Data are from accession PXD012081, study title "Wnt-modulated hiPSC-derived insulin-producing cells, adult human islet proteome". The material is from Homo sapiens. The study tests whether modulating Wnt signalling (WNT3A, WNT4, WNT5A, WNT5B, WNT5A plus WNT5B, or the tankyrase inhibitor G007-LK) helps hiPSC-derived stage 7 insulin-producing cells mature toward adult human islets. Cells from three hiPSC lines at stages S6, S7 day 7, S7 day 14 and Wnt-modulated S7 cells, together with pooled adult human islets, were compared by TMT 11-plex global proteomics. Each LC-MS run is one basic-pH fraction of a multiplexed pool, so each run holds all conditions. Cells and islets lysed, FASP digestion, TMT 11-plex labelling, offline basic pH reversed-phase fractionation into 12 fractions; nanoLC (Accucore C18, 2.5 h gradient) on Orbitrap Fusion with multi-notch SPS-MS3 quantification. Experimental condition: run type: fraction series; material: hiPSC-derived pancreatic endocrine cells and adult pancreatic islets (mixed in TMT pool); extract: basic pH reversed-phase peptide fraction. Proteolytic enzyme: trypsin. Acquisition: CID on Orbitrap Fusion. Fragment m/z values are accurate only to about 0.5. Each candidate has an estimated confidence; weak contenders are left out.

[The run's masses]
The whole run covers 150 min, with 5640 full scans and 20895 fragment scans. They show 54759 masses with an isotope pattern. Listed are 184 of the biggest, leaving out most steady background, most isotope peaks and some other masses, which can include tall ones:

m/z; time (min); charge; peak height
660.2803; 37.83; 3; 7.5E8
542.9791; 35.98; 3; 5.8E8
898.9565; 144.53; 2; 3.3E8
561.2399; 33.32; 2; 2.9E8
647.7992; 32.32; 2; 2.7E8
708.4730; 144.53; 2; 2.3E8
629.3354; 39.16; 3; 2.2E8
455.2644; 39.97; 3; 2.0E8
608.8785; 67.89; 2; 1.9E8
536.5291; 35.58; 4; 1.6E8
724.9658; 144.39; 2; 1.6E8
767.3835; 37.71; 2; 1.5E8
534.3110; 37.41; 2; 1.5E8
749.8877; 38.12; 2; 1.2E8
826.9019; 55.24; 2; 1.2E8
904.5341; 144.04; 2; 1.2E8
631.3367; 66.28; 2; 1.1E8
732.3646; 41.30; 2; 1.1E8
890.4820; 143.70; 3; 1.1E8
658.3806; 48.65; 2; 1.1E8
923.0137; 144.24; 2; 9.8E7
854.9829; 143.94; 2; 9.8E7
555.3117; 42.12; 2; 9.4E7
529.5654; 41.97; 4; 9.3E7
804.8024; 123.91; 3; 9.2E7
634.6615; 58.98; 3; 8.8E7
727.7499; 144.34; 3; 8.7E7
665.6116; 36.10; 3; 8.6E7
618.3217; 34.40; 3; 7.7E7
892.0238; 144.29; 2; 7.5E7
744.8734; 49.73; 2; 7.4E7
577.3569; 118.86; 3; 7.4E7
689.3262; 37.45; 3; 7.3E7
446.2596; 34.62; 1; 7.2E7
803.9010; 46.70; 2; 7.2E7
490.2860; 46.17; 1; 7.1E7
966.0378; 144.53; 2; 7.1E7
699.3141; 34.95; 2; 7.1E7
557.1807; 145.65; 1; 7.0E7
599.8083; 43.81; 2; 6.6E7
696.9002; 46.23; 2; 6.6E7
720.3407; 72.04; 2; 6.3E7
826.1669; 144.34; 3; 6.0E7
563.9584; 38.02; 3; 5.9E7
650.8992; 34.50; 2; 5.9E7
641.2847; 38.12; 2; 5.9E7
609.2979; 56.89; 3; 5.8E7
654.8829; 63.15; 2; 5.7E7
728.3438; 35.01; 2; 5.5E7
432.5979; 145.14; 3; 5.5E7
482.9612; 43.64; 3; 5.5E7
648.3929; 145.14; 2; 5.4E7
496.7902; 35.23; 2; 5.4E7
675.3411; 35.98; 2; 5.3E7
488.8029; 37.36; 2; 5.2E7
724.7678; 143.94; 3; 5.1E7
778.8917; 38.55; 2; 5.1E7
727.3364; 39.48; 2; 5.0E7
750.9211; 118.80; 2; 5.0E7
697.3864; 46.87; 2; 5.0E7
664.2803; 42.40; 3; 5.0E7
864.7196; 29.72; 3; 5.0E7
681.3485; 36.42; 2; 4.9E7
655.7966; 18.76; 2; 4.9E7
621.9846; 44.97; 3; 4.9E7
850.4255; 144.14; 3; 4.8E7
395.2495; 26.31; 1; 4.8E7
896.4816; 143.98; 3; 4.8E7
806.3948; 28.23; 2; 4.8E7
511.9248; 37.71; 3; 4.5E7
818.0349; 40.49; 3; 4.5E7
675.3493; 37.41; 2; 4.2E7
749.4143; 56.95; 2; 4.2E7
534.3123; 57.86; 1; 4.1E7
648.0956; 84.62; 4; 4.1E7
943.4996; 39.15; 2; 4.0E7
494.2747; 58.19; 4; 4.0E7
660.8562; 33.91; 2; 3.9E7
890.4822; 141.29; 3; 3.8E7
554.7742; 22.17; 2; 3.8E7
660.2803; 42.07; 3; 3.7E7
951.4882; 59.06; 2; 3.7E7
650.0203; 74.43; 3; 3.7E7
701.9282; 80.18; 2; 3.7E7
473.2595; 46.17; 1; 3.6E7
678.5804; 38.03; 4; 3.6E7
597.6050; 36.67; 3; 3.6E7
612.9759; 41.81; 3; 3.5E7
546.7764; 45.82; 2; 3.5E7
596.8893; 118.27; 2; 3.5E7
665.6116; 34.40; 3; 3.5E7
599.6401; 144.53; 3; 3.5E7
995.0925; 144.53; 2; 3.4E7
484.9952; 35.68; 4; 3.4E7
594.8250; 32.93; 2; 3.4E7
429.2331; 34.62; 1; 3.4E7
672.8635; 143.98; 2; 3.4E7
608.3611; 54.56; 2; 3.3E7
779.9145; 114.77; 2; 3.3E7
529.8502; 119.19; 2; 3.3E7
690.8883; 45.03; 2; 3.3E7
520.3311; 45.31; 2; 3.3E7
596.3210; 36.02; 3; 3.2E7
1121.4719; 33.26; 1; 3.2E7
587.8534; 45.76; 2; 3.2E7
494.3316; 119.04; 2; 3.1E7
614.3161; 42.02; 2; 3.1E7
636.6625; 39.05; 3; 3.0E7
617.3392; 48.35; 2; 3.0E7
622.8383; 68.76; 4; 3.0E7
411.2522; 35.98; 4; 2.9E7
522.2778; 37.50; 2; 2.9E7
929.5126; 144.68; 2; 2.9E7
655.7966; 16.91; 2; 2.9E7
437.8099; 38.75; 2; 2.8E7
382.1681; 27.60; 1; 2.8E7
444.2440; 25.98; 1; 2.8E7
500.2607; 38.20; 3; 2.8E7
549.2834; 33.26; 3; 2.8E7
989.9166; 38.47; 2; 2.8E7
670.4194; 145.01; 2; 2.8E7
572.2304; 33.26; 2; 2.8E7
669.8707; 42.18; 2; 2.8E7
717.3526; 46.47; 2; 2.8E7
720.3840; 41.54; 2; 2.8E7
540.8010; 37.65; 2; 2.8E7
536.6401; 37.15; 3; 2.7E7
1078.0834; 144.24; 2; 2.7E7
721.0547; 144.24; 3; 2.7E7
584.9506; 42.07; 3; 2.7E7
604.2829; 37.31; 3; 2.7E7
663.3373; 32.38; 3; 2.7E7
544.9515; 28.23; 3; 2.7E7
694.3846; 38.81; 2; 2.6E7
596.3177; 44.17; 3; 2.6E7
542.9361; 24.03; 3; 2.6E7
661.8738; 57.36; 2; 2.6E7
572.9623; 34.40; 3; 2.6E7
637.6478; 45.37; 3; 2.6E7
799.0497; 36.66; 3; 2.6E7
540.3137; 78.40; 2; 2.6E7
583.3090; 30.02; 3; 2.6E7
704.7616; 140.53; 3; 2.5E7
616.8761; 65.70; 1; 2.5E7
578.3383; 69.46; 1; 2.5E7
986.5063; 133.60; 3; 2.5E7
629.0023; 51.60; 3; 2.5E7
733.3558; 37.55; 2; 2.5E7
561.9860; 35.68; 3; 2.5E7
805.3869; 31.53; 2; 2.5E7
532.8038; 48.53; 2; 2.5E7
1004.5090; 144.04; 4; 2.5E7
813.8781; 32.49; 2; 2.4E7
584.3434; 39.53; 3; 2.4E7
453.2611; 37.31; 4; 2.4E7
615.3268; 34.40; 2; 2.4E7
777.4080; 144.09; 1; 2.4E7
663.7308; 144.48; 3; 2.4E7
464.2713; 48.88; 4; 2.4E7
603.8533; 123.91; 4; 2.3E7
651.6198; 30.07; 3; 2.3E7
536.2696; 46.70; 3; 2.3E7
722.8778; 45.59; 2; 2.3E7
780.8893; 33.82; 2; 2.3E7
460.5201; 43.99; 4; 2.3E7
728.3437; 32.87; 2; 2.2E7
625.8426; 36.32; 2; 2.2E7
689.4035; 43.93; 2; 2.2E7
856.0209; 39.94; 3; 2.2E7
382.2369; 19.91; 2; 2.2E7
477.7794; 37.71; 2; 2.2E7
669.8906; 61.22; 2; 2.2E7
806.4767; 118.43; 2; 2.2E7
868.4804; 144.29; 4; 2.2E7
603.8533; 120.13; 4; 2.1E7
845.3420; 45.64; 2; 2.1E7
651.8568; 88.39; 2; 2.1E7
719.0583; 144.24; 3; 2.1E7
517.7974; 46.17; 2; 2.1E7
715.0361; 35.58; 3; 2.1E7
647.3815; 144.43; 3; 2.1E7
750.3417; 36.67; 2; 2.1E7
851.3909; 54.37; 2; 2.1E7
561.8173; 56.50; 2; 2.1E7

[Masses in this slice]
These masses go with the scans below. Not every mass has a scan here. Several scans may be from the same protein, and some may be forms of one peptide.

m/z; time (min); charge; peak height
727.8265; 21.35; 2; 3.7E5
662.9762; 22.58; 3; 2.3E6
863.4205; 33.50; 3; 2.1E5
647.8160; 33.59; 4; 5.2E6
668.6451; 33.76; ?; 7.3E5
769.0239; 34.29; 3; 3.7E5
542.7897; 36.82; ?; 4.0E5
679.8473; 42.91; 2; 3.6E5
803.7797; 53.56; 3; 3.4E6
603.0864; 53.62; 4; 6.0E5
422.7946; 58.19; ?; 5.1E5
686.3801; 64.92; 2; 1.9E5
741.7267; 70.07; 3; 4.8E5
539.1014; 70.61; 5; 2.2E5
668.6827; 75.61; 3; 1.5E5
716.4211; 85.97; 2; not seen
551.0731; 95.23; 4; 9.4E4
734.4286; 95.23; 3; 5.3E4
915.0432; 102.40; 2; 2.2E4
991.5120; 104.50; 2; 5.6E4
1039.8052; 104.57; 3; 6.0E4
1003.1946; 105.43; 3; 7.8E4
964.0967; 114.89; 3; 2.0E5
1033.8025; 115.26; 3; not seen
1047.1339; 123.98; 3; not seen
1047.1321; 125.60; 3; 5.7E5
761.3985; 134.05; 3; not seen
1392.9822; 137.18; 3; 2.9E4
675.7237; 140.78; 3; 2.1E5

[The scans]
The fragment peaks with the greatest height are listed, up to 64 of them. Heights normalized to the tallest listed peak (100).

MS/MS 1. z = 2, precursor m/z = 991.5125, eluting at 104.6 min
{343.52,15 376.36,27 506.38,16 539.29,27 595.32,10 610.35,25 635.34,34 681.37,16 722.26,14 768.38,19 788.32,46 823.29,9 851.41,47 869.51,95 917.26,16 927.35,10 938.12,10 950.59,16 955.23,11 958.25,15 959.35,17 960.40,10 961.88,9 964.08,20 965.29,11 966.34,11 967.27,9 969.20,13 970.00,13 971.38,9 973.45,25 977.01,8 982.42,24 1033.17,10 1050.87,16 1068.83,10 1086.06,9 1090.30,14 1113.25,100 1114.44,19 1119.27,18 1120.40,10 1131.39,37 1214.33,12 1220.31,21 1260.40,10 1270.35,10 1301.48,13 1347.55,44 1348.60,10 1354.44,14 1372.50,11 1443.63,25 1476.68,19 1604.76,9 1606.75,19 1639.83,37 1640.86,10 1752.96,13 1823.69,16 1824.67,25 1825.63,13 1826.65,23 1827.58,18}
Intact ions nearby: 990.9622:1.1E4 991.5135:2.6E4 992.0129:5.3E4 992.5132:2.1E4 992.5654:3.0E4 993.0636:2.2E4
Peptide matches:
* (tmt)-LYESEFDTSAAYK(tmt) - 99%
From: DmX-like protein 1 (DMXL1, Q9Y485)
Matched peaks:
* 869.51 = y6
* 851.41 = b5
* 1347.55 = y10
* 1639.83 = y12
* 1131.39 = y8
* 635.34 = b3
* 376.36 = y1
* 539.29 = y2
* 610.35 = y3
* 1443.63 = b11
* 982.42 = prec-H2O++
* 768.38 = y5
* 1476.68 = y11
* 1606.75 = b12
* 681.37 = y4
* 506.38 = b2
* 722.26 = b4
* 1301.48 = b9
* 1372.50 = b10
* 1640.86 = y12 13C
* 1348.60 = y10 13C

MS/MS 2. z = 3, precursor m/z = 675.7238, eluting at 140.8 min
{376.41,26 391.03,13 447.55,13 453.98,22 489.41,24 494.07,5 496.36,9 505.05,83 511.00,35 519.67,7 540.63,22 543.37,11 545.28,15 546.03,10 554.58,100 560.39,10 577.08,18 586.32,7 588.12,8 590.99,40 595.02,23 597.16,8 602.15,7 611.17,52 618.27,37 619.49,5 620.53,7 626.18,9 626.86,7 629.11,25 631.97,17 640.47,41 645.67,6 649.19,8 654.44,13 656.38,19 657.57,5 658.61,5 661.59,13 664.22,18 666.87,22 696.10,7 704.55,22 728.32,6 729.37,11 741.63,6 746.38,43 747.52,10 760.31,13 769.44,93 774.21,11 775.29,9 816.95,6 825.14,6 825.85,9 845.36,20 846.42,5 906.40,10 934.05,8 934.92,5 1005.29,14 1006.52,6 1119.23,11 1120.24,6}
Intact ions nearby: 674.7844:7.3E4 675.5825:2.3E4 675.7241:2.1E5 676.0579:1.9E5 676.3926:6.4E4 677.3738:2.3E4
Peptide matches:
* (tmt)-ALELLHNC(cam)VQELK(tmt) - 99%
From: Trafficking protein particle complex subunit 10 (TRAPPC10, P48553)
Matched peaks:
* 769.44 = b5
* 746.38 = y4
* 640.47 = b9++
* 590.99 = b8++
* 618.27 = y3
* 511.00 = b7++
* 376.41 = y1
* 629.11 = y8++
* 489.41 = y2
* 453.98 = b6++
* 704.55 = b10++
* 845.36 = y5
* 656.38 = b4
* 543.37 = b3
* 729.37 = y4-NH3
* 906.40 = b6
* 560.39 = y7++
* 747.52 = y4 13C
* 825.85 = b12++
* 728.32 = y4-H2O
* 657.57 = b4 13C
* 846.42 = y5 13C

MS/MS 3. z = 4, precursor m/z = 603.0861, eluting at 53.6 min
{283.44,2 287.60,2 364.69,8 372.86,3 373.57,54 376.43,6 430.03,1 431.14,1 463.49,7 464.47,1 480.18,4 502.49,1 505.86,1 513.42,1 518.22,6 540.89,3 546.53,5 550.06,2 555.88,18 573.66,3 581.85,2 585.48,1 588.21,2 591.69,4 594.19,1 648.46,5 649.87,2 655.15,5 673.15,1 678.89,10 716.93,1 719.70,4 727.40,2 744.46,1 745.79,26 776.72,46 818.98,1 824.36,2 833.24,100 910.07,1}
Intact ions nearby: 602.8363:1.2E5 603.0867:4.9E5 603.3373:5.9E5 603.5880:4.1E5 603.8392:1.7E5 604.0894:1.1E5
Peptide matches:
* (tmt)-K(tmt)QAEETYENIPGQSK(tmt) - 99%
From: Importin-5 (IPO5, O00410)
Matched peaks:
* 833.24 = b10++
* 373.57 = y5++
* 776.72 = b9++
* 745.79 = y5
* 463.49 = y2
* 376.43 = y1
* 655.15 = b7++
* 648.46 = y4
* 591.69 = y3
* 719.70 = b8++
* 464.47 = y2 13C

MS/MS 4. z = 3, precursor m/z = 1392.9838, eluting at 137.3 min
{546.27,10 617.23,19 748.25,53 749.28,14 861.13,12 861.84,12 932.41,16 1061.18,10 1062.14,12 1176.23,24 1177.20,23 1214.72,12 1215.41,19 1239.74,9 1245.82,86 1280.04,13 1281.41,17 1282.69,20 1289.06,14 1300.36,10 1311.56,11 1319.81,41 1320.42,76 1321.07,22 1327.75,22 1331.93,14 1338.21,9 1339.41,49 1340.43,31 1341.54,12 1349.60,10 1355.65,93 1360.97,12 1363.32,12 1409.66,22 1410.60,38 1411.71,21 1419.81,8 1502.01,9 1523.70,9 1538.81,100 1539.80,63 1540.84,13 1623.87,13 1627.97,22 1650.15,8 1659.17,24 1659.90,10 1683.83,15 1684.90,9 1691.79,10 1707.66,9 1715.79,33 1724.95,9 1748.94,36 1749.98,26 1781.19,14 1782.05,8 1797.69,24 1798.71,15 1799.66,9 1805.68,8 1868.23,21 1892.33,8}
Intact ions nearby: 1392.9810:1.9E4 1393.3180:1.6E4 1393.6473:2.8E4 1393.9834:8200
Peptide matches:
* (ac)-AAEEPQQQK(tmt)QEPLGSDSEGVNC(cam)LAYDEAIMAQQDR - 99%
From: Ubiquitin thioesterase OTUB1 (OTUB1, Q96FW1)
Matched peaks:
* 1538.81 = b11
* 1355.65 = y34+++
* 1245.82 = y31+++
* 1320.42 = y24++
* 1539.80 = b11 13C
* 748.25 = y6
* 1339.41 = y11
* 1410.60 = y12
* 1748.94 = b13
* 1715.79 = b29++
* 1340.43 = y11 13C
* 1749.98 = b13 13C
* 1659.17 = b28++
* 1797.69 = y15
* 1327.75 = b22++
* 1409.66 = b10
* 1411.71 = y12 13C
* 1868.23 = y31++
* 617.23 = y5
* 1215.41 = y22++
* 932.41 = y8
* 1798.71 = y15 13C
* 1781.19 = b30++
* 749.28 = y6 13C
* 1691.79 = y28++
* 546.27 = y4
* 1523.70 = y13
* 1650.15 = b28-NH3++ or b28-H2O++
* 1419.81 = b24++

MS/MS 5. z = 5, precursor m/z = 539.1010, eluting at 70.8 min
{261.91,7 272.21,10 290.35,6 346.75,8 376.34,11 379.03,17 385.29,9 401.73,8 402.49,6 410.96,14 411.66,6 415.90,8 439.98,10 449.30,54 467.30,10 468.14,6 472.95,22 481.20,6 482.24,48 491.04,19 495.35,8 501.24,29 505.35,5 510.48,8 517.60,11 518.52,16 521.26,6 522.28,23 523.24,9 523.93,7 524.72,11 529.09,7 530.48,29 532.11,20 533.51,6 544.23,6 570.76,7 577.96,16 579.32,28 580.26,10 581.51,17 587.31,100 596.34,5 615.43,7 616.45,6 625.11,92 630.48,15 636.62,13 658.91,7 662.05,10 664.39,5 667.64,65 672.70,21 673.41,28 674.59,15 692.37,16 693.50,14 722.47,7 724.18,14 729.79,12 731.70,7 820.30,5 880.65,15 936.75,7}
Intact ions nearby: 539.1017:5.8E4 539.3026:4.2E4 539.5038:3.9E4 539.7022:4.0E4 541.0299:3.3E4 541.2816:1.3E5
Peptide matches:
* (tmt)-HRPRPYPPNVGEEIQIGHIPR - 99%
From: Fibronectin (FN1, P02751)
Matched peaks:
* 587.31 = b13+++ or y10-H2O++
* 625.11 = y11++
* 667.64 = b15+++
* 482.24 = b10+++
* 579.32 = y5
* 522.28 = y4
* 692.37 = y6
* 467.30 = y8++
* 272.21 = y2
* 580.26 = y5 13C
* 385.29 = y3
* 346.75 = y6++
* 495.35 = a2
* 936.75 = b14++
* 731.70 = y13++
* 290.35 = y5++
* 596.34 = y10++

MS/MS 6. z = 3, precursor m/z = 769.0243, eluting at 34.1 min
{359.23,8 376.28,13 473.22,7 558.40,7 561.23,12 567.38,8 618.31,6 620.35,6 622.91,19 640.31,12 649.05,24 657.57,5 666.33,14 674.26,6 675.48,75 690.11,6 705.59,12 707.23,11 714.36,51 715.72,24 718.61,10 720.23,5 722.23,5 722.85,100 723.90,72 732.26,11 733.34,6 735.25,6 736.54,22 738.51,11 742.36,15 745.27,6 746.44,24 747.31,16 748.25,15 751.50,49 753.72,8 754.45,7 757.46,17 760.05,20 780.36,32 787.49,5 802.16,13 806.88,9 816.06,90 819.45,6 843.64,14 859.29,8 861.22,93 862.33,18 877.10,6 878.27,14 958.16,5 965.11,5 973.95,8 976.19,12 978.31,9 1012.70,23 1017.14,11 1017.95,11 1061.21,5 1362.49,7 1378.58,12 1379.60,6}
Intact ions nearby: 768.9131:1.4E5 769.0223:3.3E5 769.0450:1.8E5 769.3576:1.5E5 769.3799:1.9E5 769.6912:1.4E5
Peptide matches:
* (tmt)-SETANEPPQDEGNSFNSPR - 99%
From: Eukaryotic translation initiation factor 3 subunit D (EIF3D, O15371)
Matched peaks:
* 722.85 = y13++
* 861.22 = b6
* 714.36 = b11++ or b5-H2O
* 862.33 = b6 13C
* 878.27 = y8
* 843.64 = b14++
* 705.59 = b11-H2O++
* 707.23 = y6
* 1017.95 = b17++
* 732.26 = b5
* 973.95 = b16++
* 359.23 = y3
* 473.22 = y4
* 733.34 = b5 13C
* 618.31 = b4
* 620.35 = y5
* 674.26 = y12++
* 965.11 = b16-H2O++
* 787.49 = y14++

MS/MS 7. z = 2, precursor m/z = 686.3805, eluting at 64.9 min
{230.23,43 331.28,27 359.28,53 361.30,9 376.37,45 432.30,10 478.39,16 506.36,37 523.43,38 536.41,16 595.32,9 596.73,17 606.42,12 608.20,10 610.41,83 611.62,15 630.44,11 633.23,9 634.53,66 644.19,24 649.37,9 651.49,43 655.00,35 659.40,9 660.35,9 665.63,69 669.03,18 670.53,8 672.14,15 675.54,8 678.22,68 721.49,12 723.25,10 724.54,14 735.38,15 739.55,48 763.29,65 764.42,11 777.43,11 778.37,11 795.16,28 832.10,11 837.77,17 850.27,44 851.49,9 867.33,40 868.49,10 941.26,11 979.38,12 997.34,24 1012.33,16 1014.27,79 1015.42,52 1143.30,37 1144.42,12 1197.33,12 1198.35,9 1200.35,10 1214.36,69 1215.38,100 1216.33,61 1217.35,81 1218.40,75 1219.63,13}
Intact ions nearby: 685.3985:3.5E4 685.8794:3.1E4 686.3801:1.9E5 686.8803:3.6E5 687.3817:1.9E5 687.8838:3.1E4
Peptide matches:
* (tmt)-MAYQIC(cam)K(tmt) - 90%
From: Dual specificity protein kinase CLK1 (CLK1, P49759)
Matched peaks:
* 678.22 = prec-NH3++
* 376.37 = y1
* 506.36 = y6++
* 536.41 = y2
* 979.38 = b6-NH3
* 777.43 = y4
* 432.30 = b2
* 723.25 = b4
* 649.37 = y3
* 595.32 = b3
* 361.30 = b1

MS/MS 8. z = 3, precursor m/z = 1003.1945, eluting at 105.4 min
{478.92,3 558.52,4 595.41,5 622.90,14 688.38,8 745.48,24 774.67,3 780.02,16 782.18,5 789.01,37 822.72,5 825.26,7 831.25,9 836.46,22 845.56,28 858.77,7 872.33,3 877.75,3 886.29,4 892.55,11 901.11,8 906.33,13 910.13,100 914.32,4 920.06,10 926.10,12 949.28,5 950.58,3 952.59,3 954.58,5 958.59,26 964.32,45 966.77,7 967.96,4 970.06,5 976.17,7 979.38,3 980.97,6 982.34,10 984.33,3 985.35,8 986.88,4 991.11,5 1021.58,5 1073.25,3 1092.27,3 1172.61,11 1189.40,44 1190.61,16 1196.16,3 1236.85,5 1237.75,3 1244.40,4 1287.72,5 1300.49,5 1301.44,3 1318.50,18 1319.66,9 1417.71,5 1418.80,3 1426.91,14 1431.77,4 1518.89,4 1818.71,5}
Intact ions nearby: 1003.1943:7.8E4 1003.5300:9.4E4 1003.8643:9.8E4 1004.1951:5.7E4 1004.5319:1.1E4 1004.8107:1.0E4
Peptide matches:
* (tmt)-SGK(tmt)D(-h2o)GVMEMNSIEPAK(tmt)ETTTNV - 70%
* (tmt)-S(-h2o)GK(tmt)DGVMEMNSIEPAK(tmt)ETTTNV - 10%
* other - 20%
From: Solute carrier family 2, facilitated glucose transporter member 3 (SLC2A3, P11169), if the peptide is right
Matched peaks under the best match:
* 910.13 = b13++
* 964.32 = b21+++
* 1189.40 = y9
* 789.01 = b11++
* 845.56 = b12++
* 958.59 = b14++
* 745.48 = b10++
* 836.46 = b12-H2O++
* 1318.50 = y10
* 780.02 = b11-H2O++
* 622.90 = b8++
* 1172.61 = b16++ or y9-NH3
* 1319.66 = y10 13C
* 688.38 = b9++
* 901.11 = b13-H2O++
* 1021.58 = y7
* 595.41 = y9++
* 1287.72 = b18++
* 1431.77 = y11
* 1518.89 = y12
* 558.52 = b7++

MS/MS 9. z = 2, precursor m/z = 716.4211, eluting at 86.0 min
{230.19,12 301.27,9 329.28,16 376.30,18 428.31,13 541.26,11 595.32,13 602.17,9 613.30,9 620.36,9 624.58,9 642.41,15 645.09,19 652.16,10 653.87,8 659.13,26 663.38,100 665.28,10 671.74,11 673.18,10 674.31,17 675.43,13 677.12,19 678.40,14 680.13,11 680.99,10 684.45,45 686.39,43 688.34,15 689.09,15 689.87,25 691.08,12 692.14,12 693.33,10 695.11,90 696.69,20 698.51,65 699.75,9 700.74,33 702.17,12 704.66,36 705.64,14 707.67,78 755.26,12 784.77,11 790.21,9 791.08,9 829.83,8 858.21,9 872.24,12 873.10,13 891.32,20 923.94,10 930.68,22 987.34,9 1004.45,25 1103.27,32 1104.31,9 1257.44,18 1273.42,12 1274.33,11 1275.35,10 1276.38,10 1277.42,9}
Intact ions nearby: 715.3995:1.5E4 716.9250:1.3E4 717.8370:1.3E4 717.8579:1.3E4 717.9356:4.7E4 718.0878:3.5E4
Peptide matches:
* (tmt)-VVLTLSTQADR - 98%
From: Brefeldin A-inhibited guanine nucleotide-exchange protein 3 (ARFGEF3, Q5TH69)
Matched peaks:
* 707.67 = prec-H2O++
* 1103.27 = y10
* 1004.45 = y9
* 891.32 = y8
* 677.12 = y6
* 1257.44 = b10
* 329.28 = b1
* 642.41 = b4
* 428.31 = b2
* 755.26 = b5
* 541.26 = b3
* 790.21 = y7
* 301.27 = a1
* 1104.31 = y10 13C

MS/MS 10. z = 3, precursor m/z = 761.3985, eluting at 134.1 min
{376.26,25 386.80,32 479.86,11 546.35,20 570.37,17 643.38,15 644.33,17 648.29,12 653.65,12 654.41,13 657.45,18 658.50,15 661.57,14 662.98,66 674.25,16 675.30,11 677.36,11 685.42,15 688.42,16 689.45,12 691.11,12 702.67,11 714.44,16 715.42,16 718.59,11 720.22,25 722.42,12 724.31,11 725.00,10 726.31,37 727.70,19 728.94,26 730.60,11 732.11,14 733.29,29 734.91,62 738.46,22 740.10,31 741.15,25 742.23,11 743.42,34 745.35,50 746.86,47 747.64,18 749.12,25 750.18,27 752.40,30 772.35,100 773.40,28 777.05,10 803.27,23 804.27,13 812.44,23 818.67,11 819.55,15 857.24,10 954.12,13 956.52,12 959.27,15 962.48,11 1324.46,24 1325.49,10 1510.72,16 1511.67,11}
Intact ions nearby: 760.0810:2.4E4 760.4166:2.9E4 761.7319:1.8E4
Peptide matches:
* (tmt)-NLIDED(-h2o)GNNQWPEGLK(tmt) - 45%
* (tmt)-NLIDE(-h2o)DGNNQWPEGLK(tmt) - 5%
* other - 50%
From: Importin-5 (IPO5, O00410), if the peptide is right
Matched peaks under the best match:
* 772.35 = y5
* 662.98 = b10++
* 734.91 = y11++
* 746.86 = b11-H2O++
* 386.80 = y5++
* 773.40 = y5 13C
* 376.26 = y1
* 1324.46 = b10
* 546.35 = y3
* 570.37 = b3
* 1510.72 = b11
* 685.42 = b4
* 954.12 = b15++
* 479.86 = y6++
* 1511.67 = b11 13C
* 857.24 = y13++
* 1325.49 = b10 13C

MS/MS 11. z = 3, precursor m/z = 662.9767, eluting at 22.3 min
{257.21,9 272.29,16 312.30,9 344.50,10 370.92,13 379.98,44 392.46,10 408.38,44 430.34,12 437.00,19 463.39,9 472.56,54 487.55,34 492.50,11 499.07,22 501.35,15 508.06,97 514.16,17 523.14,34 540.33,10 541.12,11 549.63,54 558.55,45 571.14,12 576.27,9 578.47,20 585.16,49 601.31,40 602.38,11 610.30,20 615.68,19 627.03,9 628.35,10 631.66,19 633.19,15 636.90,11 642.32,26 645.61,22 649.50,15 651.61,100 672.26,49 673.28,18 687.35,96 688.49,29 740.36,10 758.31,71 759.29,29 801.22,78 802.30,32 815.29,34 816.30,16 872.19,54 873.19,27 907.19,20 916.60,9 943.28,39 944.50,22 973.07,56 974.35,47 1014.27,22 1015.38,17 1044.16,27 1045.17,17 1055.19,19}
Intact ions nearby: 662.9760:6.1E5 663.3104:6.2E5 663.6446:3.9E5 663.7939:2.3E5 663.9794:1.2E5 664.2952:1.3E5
Peptide matches:
* (tmt)-AEAGEAGQATAEAEC(cam)HR - 99%
From: Probable bifunctional dTTP/UTP pyrophosphatase/methyltransferase protein (ASMTL, O95671)
Matched peaks:
* 508.06 = b9++
* 687.35 = b5
* 801.22 = y6
* 758.31 = b6 or b14++
* 472.56 = b8++
* 872.19 = y7
* 672.26 = y5
* 558.55 = b10++
* 601.31 = y4
* 943.28 = b8
* 487.55 = y8++
* 815.29 = b7
* 523.14 = y9++
* 802.30 = y6 13C
* 688.49 = b5 13C
* 873.19 = y7 13C
* 1014.27 = b9
* 907.19 = b16++
* 615.68 = y11++
* 673.28 = y5 13C
* 1015.38 = b9 13C
* 816.30 = b7 13C
* 501.35 = b3
* 430.34 = b2
* 602.38 = y4 13C
* 740.36 = b6-H2O
* 463.39 = b8-H2O++

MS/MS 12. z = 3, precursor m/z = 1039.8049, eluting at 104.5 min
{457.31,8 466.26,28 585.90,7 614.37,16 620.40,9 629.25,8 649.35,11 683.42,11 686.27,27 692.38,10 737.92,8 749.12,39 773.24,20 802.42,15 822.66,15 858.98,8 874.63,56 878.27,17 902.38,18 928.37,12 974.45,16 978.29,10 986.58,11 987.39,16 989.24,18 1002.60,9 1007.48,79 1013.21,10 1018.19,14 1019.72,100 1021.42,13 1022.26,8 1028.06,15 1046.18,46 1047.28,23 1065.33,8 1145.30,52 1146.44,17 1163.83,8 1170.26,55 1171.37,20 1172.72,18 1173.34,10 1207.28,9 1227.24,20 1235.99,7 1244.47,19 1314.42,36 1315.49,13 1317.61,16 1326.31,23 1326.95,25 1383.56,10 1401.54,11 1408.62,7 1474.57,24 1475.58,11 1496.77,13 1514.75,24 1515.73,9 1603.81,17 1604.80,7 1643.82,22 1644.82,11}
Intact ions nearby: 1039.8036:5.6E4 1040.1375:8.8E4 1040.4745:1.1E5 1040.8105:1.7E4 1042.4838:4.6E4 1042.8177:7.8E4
Peptide matches:
* (tmt)-QVYEEEYGSSLEDDVVGDTSGYYQR - 99%
From: Annexin A5 (ANXA5, P08758)
Matched peaks:
* 1007.48 = b6
* 874.63 = y7
* 1170.26 = b7
* 1145.30 = y10
* 1046.18 = y9
* 749.12 = b4
* 1314.42 = b9
* 466.26 = y3
* 686.27 = y5
* 1326.95 = b22++
* 1474.57 = y13
* 1514.75 = b11
* 1047.28 = y9 13C
* 1643.82 = b12
* 773.24 = y6
* 1171.37 = b7 13C
* 1244.47 = y11
* 902.38 = y16++
* 989.24 = y8
* 1146.44 = y10 13C
* 878.27 = b5
* 974.45 = y18++
* 1317.61 = b22-H2O++
* 802.42 = y14++
* 822.66 = b12++
* 1315.49 = b9 13C
* 928.37 = b14-H2O++
* 1401.54 = b10
* 1475.58 = y13 13C
* 1644.82 = b12 13C
* 1173.34 = b19++
* 1383.56 = b10-H2O
* 620.40 = b3
* 1515.73 = b11 13C
* 737.92 = y13++
* 858.98 = y15++
* 1065.33 = b17++
* 629.25 = y4
* 457.31 = b2
* 1163.83 = b19-H2O++
* 585.90 = b7++
* 1408.62 = b23++
* 1235.99 = b21-H2O++

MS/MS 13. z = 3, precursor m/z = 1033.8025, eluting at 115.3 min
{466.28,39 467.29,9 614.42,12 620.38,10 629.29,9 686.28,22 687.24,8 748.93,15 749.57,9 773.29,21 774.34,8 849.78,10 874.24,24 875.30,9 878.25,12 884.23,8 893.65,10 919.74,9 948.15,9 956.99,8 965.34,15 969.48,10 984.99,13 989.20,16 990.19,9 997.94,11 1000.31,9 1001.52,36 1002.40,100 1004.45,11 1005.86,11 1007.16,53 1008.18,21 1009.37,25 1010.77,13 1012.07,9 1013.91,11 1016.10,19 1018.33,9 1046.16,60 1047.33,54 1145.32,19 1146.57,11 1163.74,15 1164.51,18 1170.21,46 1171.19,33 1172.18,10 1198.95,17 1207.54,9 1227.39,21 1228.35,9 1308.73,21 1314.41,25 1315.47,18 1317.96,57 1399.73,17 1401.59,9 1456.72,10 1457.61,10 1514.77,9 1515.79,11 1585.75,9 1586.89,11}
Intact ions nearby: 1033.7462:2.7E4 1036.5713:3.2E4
Peptide matches:
* (tmt)-QVYEEEYGSSLED(-h2o)DVVGDTSGYYQR - 35%
* (tmt)-QVYEEEYGSSLEDD(-h2o)VVGDTSGYYQR - 35%
* (tmt)-QVYEEEYGSSLE(-h2o)DDVVGDTSGYYQR - 10%
* other - 20%
From: Annexin A5 (ANXA5, P08758)
Matched peaks under the best match:
* 1046.16 = y9
* 1317.96 = b22++
* 1007.16 = b6
* 1170.21 = b7
* 466.28 = y3
* 1171.19 = b7 13C
* 1314.41 = b9
* 874.24 = y7
* 686.28 = y5
* 1227.39 = b8 or y11-NH3
* 773.29 = y6
* 1008.18 = b6 13C
* 1145.32 = y10
* 1315.47 = b9 13C
* 989.20 = y8
* 1163.74 = b19++
* 965.34 = y18++
* 878.25 = b5
* 893.65 = y16++
* 849.78 = y15++
* 1207.54 = b20++
* 1018.33 = b16-H2O++
* 990.19 = y8 13C
* 875.30 = y7 13C
* 467.29 = y3 13C
* 1401.59 = b10
* 629.29 = y4
* 884.23 = y16-H2O++
* 774.34 = y6 13C
* 687.24 = y5 13C

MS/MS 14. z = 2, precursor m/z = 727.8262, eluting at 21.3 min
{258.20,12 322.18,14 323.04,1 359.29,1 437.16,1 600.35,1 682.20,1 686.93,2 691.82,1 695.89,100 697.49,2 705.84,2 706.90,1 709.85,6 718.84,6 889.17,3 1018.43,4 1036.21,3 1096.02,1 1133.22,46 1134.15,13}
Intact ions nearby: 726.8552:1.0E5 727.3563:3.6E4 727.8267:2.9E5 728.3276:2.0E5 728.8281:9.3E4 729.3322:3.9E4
Peptide matches:
* (tmt)-C(cam)IQEEEDM(ox)R - 90%
From: Protein SLFN14 (SLFN14, P0C7P3)
Matched peaks:
* 1133.22 = b7
* 322.18 = y2
* 1134.15 = b7 13C
* 718.84 = prec-H2O++
* 1018.43 = b6
* 889.17 = b5
* 437.16 = y3

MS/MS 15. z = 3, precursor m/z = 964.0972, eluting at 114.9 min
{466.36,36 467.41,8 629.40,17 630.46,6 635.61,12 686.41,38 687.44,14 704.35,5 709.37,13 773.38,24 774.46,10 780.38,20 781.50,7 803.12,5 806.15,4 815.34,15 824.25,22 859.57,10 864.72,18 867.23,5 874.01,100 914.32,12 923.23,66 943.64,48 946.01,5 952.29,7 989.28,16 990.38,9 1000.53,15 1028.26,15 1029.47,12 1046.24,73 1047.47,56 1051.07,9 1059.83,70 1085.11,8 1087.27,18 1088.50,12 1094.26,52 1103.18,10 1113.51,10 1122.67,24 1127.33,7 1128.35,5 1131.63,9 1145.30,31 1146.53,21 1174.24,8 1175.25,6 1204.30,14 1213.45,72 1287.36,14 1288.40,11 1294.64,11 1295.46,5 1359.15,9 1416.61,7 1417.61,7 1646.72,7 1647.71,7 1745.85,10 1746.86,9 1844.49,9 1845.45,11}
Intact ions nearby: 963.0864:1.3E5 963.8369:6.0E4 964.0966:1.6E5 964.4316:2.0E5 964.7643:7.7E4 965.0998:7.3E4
Compared with scan 12, the neutral mass is about 227.12 Da lighter. Recurring here: that scan's y3, y4, y5, y6, y8, y9 and y10. Moved by the same mass, divided by the ion's charge: that scan's b6 to 780.38 (b4 here), b9 to 1087.27 (b7 here), b12 to 1416.61 (b10 here), b19++ to 1059.83 (b17++ here), b22++ to 1213.45 (b20++ here).
Peptide matches:
* (tmt)-YEEEYGSSLEDDVVGDTSGYYQR - 99%
From: Annexin A5 (ANXA5, P08758)
Matched peaks:
* 1046.24 = y9
* 1213.45 = b20++
* 1059.83 = b17++
* 923.23 = b14++
* 1094.26 = b18-H2O++
* 943.64 = b5
* 686.41 = y5
* 466.36 = y3
* 1145.30 = y10
* 773.38 = y6
* 1122.67 = b19-H2O++
* 824.25 = b12++
* 780.38 = b4
* 1087.27 = b7
* 629.40 = y4
* 989.28 = y8
* 1000.53 = b6
* 1204.30 = b20-H2O++
* 687.44 = y5 13C
* 1294.64 = b21++
* 1103.18 = b18++
* 1745.85 = b13
* 774.46 = y6 13C
* 1746.86 = b13 13C
* 990.38 = y8 13C
* 1131.63 = b19++
* 467.41 = y3 13C
* 1646.72 = b12
* 781.50 = b4 13C
* 1127.33 = y10-H2O
* 1416.61 = b10
* 1417.61 = b10 13C
* 1647.71 = b12 13C
* 630.46 = y4 13C
* 946.01 = y17++
* 1128.35 = y10-H2O 13C

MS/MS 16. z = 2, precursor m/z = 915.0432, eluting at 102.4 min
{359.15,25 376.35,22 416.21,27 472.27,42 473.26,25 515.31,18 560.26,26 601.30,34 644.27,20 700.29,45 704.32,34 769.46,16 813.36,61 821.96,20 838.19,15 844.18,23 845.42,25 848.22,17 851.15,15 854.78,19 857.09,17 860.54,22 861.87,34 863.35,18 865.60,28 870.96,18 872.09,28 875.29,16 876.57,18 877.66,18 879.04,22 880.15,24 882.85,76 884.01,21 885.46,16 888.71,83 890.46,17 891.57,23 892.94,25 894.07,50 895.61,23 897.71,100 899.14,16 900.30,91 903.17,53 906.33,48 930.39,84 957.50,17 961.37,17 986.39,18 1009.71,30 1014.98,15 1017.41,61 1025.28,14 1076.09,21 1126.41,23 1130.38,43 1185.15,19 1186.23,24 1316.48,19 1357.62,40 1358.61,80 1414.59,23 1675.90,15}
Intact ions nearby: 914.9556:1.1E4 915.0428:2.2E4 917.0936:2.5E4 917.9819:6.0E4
Peptide matches:
* (tmt)-EIPVTVVQETQK(tmt) - 90%
From: Sentrin-specific protease 1 (SENP1, Q9P0U3)
Matched peaks:
* 906.33 = prec-H2O++
* 472.27 = b2
* 1357.62 = y10
* 845.42 = y5-NH3
* 359.15 = b1
* 376.35 = y1
* 961.37 = y6
* 769.46 = b5

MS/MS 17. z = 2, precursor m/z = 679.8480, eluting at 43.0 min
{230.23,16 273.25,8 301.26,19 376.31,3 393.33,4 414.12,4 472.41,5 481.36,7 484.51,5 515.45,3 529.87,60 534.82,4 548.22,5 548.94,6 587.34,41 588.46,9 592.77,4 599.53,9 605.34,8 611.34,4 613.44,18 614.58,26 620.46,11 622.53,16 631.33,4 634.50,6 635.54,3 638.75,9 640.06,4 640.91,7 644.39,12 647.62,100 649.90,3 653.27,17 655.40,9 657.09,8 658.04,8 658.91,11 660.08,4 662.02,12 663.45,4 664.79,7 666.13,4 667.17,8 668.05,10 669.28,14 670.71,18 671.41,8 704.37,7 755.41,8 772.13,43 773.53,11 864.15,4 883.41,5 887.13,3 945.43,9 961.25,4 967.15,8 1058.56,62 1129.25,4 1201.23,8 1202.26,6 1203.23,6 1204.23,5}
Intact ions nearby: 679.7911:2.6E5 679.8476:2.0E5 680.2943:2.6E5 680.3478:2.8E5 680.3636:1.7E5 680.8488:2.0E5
Peptide matches:
* (tmt)-APPC(cam)GGMGNLR - 95%
From: Dehydrogenase/reductase SDR family member 13 (DHRS13, Q6UX07)
Matched peaks:
* 647.62 = y6
* 1058.56 = y10
* 529.87 = y10++
* 301.26 = b1
* 670.71 = prec-H2O++
* 655.40 = b4
* 273.25 = a1
* 481.36 = y9++
* 704.37 = y7

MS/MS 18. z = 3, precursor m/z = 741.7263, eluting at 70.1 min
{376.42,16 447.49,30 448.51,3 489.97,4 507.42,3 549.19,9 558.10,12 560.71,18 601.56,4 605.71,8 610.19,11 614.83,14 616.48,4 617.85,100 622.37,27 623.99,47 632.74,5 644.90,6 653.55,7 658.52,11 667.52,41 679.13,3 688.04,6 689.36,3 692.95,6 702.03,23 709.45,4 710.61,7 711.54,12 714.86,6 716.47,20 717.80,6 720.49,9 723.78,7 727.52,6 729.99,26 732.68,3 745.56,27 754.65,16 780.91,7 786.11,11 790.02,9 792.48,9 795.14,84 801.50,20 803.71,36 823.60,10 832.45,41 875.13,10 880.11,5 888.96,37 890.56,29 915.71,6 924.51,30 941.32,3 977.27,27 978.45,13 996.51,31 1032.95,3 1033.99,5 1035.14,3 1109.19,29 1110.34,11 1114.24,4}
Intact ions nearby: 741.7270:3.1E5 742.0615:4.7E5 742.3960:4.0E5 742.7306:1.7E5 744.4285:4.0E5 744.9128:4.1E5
Peptide matches:
* (tmt)-YNN(deam)GSTELHSSSVGLAK(tmt) - 95%
From: Phosphorylase b kinase regulatory subunit beta (PHKB, Q93100)
Matched peaks:
* 795.14 = b13-H2O++
* 623.99 = b9++
* 832.45 = b14++
* 667.52 = b10++
* 888.96 = b15++
* 803.71 = y6
* 996.51 = b7
* 447.49 = y2
* 924.51 = b16++
* 890.56 = y7
* 745.56 = b12-H2O++
* 622.37 = b3
* 702.03 = b11-H2O++
* 801.50 = y14++
* 716.47 = y5
* 560.71 = y3
* 376.42 = y1
* 754.65 = b12++
* 614.83 = y10++ or b9-H2O++
* 558.10 = y9++
* 658.52 = b10-H2O++
* 823.60 = b14-H2O++
* 720.49 = y12-H2O++
* 679.13 = y11++
* 448.51 = y2 13C
* 507.42 = b2

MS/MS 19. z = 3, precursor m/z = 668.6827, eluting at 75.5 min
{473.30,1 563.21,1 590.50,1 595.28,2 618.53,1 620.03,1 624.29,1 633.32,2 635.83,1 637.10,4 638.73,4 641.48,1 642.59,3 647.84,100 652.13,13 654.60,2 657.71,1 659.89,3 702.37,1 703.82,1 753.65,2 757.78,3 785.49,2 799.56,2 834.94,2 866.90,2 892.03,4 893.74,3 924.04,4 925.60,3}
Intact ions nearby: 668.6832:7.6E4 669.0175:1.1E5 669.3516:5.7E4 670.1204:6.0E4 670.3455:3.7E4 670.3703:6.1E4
Peptide matches:
* (tmt)-LM(ox)PDK(tmt)ESMYYPR - 95%
From: Ganglioside-induced differentiation-associated protein 1 (GDAP1, Q8TB36)
Matched peaks:
* 652.13 = y8++
* 638.73 = b7++
* 757.78 = y10++

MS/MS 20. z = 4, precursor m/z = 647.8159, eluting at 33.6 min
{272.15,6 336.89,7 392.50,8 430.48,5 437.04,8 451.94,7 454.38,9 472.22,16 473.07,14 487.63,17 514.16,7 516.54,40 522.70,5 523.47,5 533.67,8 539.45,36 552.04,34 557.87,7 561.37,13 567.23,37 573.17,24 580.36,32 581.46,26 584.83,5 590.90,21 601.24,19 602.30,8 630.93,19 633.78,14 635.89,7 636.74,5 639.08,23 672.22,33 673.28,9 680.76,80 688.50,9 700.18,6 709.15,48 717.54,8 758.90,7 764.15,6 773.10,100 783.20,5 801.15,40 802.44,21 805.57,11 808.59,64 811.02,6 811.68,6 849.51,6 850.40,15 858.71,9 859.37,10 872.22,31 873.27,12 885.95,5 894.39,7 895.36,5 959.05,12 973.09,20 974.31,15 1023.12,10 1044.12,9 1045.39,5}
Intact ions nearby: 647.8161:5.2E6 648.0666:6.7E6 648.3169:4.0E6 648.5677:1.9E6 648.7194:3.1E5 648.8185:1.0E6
Compared with scan 11, this peptide measures about 601.33 Da heavier. The peaks in common include that scan's y4, y5, y6, y7 and y9++. Shifted by that mass, divided by the ion's charge: that scan's b8++ to 773.10 (b11++ here), b9++ to 808.59 (b12++ here), b10++ to 859.37 (b13++ here).
Peptide matches:
* (tmt)-DEK(tmt)AEAGEAGQATAEAEC(cam)HR - 99%
From: Probable bifunctional dTTP/UTP pyrophosphatase/methyltransferase protein (ASMTL, O95671)
Matched peaks:
* 773.10 = b11++
* 680.76 = b9++
* 808.59 = b12++
* 709.15 = b10++
* 801.15 = y6
* 516.54 = b5++
* 552.04 = b6++
* 672.22 = y5
* 580.36 = b7++
* 872.22 = y7
* 973.09 = y8
* 601.24 = y4
* 472.22 = y3
* 959.05 = b15++
* 873.27 = y7 13C
* 805.57 = b19+++
* 859.37 = b13++
* 673.28 = y5 13C
* 1044.12 = y9
* 602.30 = y4 13C
* 451.94 = b4++
* 894.39 = b14++
* 522.70 = y9++
* 783.20 = y6-H2O

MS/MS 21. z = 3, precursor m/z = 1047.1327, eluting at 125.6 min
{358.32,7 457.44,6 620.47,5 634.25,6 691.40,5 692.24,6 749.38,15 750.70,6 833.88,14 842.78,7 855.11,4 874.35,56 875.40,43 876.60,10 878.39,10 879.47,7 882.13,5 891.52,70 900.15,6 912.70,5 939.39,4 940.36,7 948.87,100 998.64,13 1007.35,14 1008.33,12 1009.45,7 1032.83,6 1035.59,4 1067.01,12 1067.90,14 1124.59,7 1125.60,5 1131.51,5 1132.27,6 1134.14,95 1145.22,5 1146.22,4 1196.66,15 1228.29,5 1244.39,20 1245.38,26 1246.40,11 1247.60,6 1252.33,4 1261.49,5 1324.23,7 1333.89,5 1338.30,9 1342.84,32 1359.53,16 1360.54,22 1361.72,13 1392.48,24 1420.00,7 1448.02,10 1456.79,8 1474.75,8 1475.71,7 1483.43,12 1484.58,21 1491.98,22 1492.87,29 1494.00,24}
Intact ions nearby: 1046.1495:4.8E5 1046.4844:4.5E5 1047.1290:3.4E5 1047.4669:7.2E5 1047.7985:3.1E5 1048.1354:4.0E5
Peptide matches:
* (tmt)-QVYEEEYGSSLEDDVVGDTSGYYQR and a sodium ion in place of a proton (+21.982 Da), position not fixed by the fragments - 40%
* other - 60%
From: Annexin A5 (ANXA5, P08758), if the peptide is right
Matched peaks:
* 948.87 = b14++
* 874.35 = y7
* 1244.39 = y11
* 749.38 = b4
* 1007.35 = b6
* 1483.43 = b24++
* 1067.01 = y19++ or b17-H2O++
* 878.39 = b5
* 358.32 = b1
* 879.47 = b5 13C
* 1124.59 = b18-H2O++
* 691.40 = y12++
* 620.47 = b3
* 1131.51 = y20++
* 939.39 = b14-H2O++

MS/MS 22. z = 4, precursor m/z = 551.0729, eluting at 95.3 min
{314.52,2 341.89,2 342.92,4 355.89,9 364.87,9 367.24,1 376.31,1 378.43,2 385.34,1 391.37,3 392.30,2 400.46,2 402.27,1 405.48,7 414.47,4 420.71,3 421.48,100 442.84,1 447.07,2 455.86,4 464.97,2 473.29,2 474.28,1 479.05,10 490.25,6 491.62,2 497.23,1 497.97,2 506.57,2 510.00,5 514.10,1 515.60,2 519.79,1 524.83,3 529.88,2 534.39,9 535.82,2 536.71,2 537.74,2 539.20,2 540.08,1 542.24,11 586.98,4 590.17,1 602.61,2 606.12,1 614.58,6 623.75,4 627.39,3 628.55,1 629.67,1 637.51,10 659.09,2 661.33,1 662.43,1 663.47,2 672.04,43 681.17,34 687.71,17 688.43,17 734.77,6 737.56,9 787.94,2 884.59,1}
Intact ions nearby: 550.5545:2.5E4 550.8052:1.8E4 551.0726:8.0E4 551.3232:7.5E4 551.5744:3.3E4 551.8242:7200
Peptide matches:
* (tmt)-IFHTVTTTDDPVIRK(tmt) - 99%
From: Eukaryotic translation initiation factor 3 subunit D (EIF3D, O15371)
Matched peaks:
* 421.48 = y5++
* 672.04 = b10-H2O++
* 681.17 = b10++
* 687.71 = y10++
* 479.05 = y6++
* 637.51 = y9++
* 737.56 = y11++
* 355.89 = b4-H2O++
* 364.87 = b4++
* 490.25 = b2
* 586.98 = y8++

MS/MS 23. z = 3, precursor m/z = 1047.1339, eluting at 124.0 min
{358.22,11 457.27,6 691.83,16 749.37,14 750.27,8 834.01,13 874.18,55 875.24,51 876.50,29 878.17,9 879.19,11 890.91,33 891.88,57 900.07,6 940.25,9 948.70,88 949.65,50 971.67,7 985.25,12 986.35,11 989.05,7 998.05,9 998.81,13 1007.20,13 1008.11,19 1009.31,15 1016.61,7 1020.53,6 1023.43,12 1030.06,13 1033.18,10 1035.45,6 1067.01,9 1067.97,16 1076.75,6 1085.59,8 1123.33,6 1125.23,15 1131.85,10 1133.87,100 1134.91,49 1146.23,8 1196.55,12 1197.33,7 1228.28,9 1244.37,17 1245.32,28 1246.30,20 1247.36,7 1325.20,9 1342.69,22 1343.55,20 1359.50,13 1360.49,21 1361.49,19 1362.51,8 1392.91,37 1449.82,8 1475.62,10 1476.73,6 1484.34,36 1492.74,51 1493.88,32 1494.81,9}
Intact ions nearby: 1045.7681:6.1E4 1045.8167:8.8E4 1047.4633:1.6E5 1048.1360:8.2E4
Peptide matches:
* (tmt)-QVYEEEYGSSLEDDVVGDTSGYYQR + a sodium ion in place of a proton (+21.982 Da) (site open) - 40%
* other - 60%
From: Annexin A5 (ANXA5, P08758), if the peptide is right
Matched peaks:
* 1133.87 = b18++
* 948.70 = b14++
* 874.18 = y7
* 890.91 = b13++
* 1244.37 = y11
* 749.37 = b4
* 1359.50 = y12
* 985.25 = y18++
* 358.22 = b1
* 1131.85 = y20++
* 1067.01 = y19++ or b17-H2O++
* 998.05 = b15++
* 750.27 = b4 13C
* 989.05 = b15-H2O++
* 457.27 = b2

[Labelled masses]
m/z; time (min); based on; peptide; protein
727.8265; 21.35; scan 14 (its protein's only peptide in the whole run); (tmt)-C(cam)IQEEEDM(ox)R; SLFN14 (rests on one peptide)
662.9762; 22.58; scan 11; (tmt)-AEAGEAGQATAEAEC(cam)HR; ASMTL
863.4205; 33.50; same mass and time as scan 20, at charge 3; (tmt)-DEK(tmt)AEAGEAGQATAEAEC(cam)HR; ASMTL
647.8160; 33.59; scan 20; (tmt)-DEK(tmt)AEAGEAGQATAEAEC(cam)HR; ASMTL
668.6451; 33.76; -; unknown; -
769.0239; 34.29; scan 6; (tmt)-SETANEPPQDEGNSFNSPR; EIF3D
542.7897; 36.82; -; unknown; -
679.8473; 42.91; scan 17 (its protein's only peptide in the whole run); (tmt)-APPC(cam)GGMGNLR; DHRS13 (rests on one peptide)
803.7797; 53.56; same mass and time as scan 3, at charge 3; (tmt)-K(tmt)QAEETYENIPGQSK(tmt); IPO5
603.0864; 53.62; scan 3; (tmt)-K(tmt)QAEETYENIPGQSK(tmt); IPO5
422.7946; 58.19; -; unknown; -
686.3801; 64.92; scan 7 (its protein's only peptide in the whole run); (tmt)-MAYQIC(cam)K(tmt); CLK1 (rests on one peptide)
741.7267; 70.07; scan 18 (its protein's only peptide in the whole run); (tmt)-YNN(deam)GSTELHSSSVGLAK(tmt); PHKB (rests on one peptide)
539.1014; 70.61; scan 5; (tmt)-HRPRPYPPNVGEEIQIGHIPR; FN1
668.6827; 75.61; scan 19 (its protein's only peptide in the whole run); (tmt)-LM(ox)PDK(tmt)ESMYYPR; GDAP1 (rests on one peptide)
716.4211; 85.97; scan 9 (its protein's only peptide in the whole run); (tmt)-VVLTLSTQADR; ARFGEF3 (rests on one peptide)
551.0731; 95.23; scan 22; (tmt)-IFHTVTTTDDPVIRK(tmt); EIF3D
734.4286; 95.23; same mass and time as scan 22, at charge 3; (tmt)-IFHTVTTTDDPVIRK(tmt); EIF3D
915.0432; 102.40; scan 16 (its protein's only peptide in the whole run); (tmt)-EIPVTVVQETQK(tmt); SENP1 (rests on one peptide)
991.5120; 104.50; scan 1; (tmt)-LYESEFDTSAAYK(tmt); DMXL1
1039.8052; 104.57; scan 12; (tmt)-QVYEEEYGSSLEDDVVGDTSGYYQR; ANXA5
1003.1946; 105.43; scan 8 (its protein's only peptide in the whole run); (tmt)-SGK(tmt)D(-h2o)GVMEMNSIEPAK(tmt)ETTTNV (uncertain); SLC2A3, if the peptide is right (rests on one peptide)
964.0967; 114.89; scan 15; (tmt)-YEEEYGSSLEDDVVGDTSGYYQR; ANXA5
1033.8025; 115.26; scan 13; (tmt)-QVYEEEYGSSLED(-h2o)DVVGDTSGYYQR (site uncertain); ANXA5
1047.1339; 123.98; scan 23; (tmt)-QVYEEEYGSSLEDDVVGDTSGYYQR and a sodium ion in place of a proton (+21.982 Da), position not fixed by the fragments (only a guess); ANXA5, if the peptide is right
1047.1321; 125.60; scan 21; (tmt)-QVYEEEYGSSLEDDVVGDTSGYYQR and a sodium ion in place of a proton (+21.982 Da), position not fixed by the fragments (only a guess); ANXA5, if the peptide is right
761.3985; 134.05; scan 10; (tmt)-NLIDED(-h2o)GNNQWPEGLK(tmt) (only a guess); IPO5, if the peptide is right
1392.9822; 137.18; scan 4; (ac)-AAEEPQQQK(tmt)QEPLGSDSEGVNC(cam)LAYDEAIMAQQDR; OTUB1
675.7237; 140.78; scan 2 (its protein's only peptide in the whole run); (tmt)-ALELLHNC(cam)VQELK(tmt); TRAPPC10 (rests on one peptide)

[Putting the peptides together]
- Scans 6 and 22: 2 peptides of Eukaryotic translation initiation factor 3 subunit D (EIF3D, O15371). These scans cover residues 223-237 and 292-310 of its 548 residues.
- Scans 11 and 20: 2 peptides of Probable bifunctional dTTP/UTP pyrophosphatase/methyltransferase protein (ASMTL, O95671). These scans cover residues 257-276 of its 621 residues.
- Scans 12, 13 and 15: 2 peptides of Annexin A5 (ANXA5, P08758). These scans cover residues 127-151 of its 320 residues. Scans 21 and 23 may belong here too.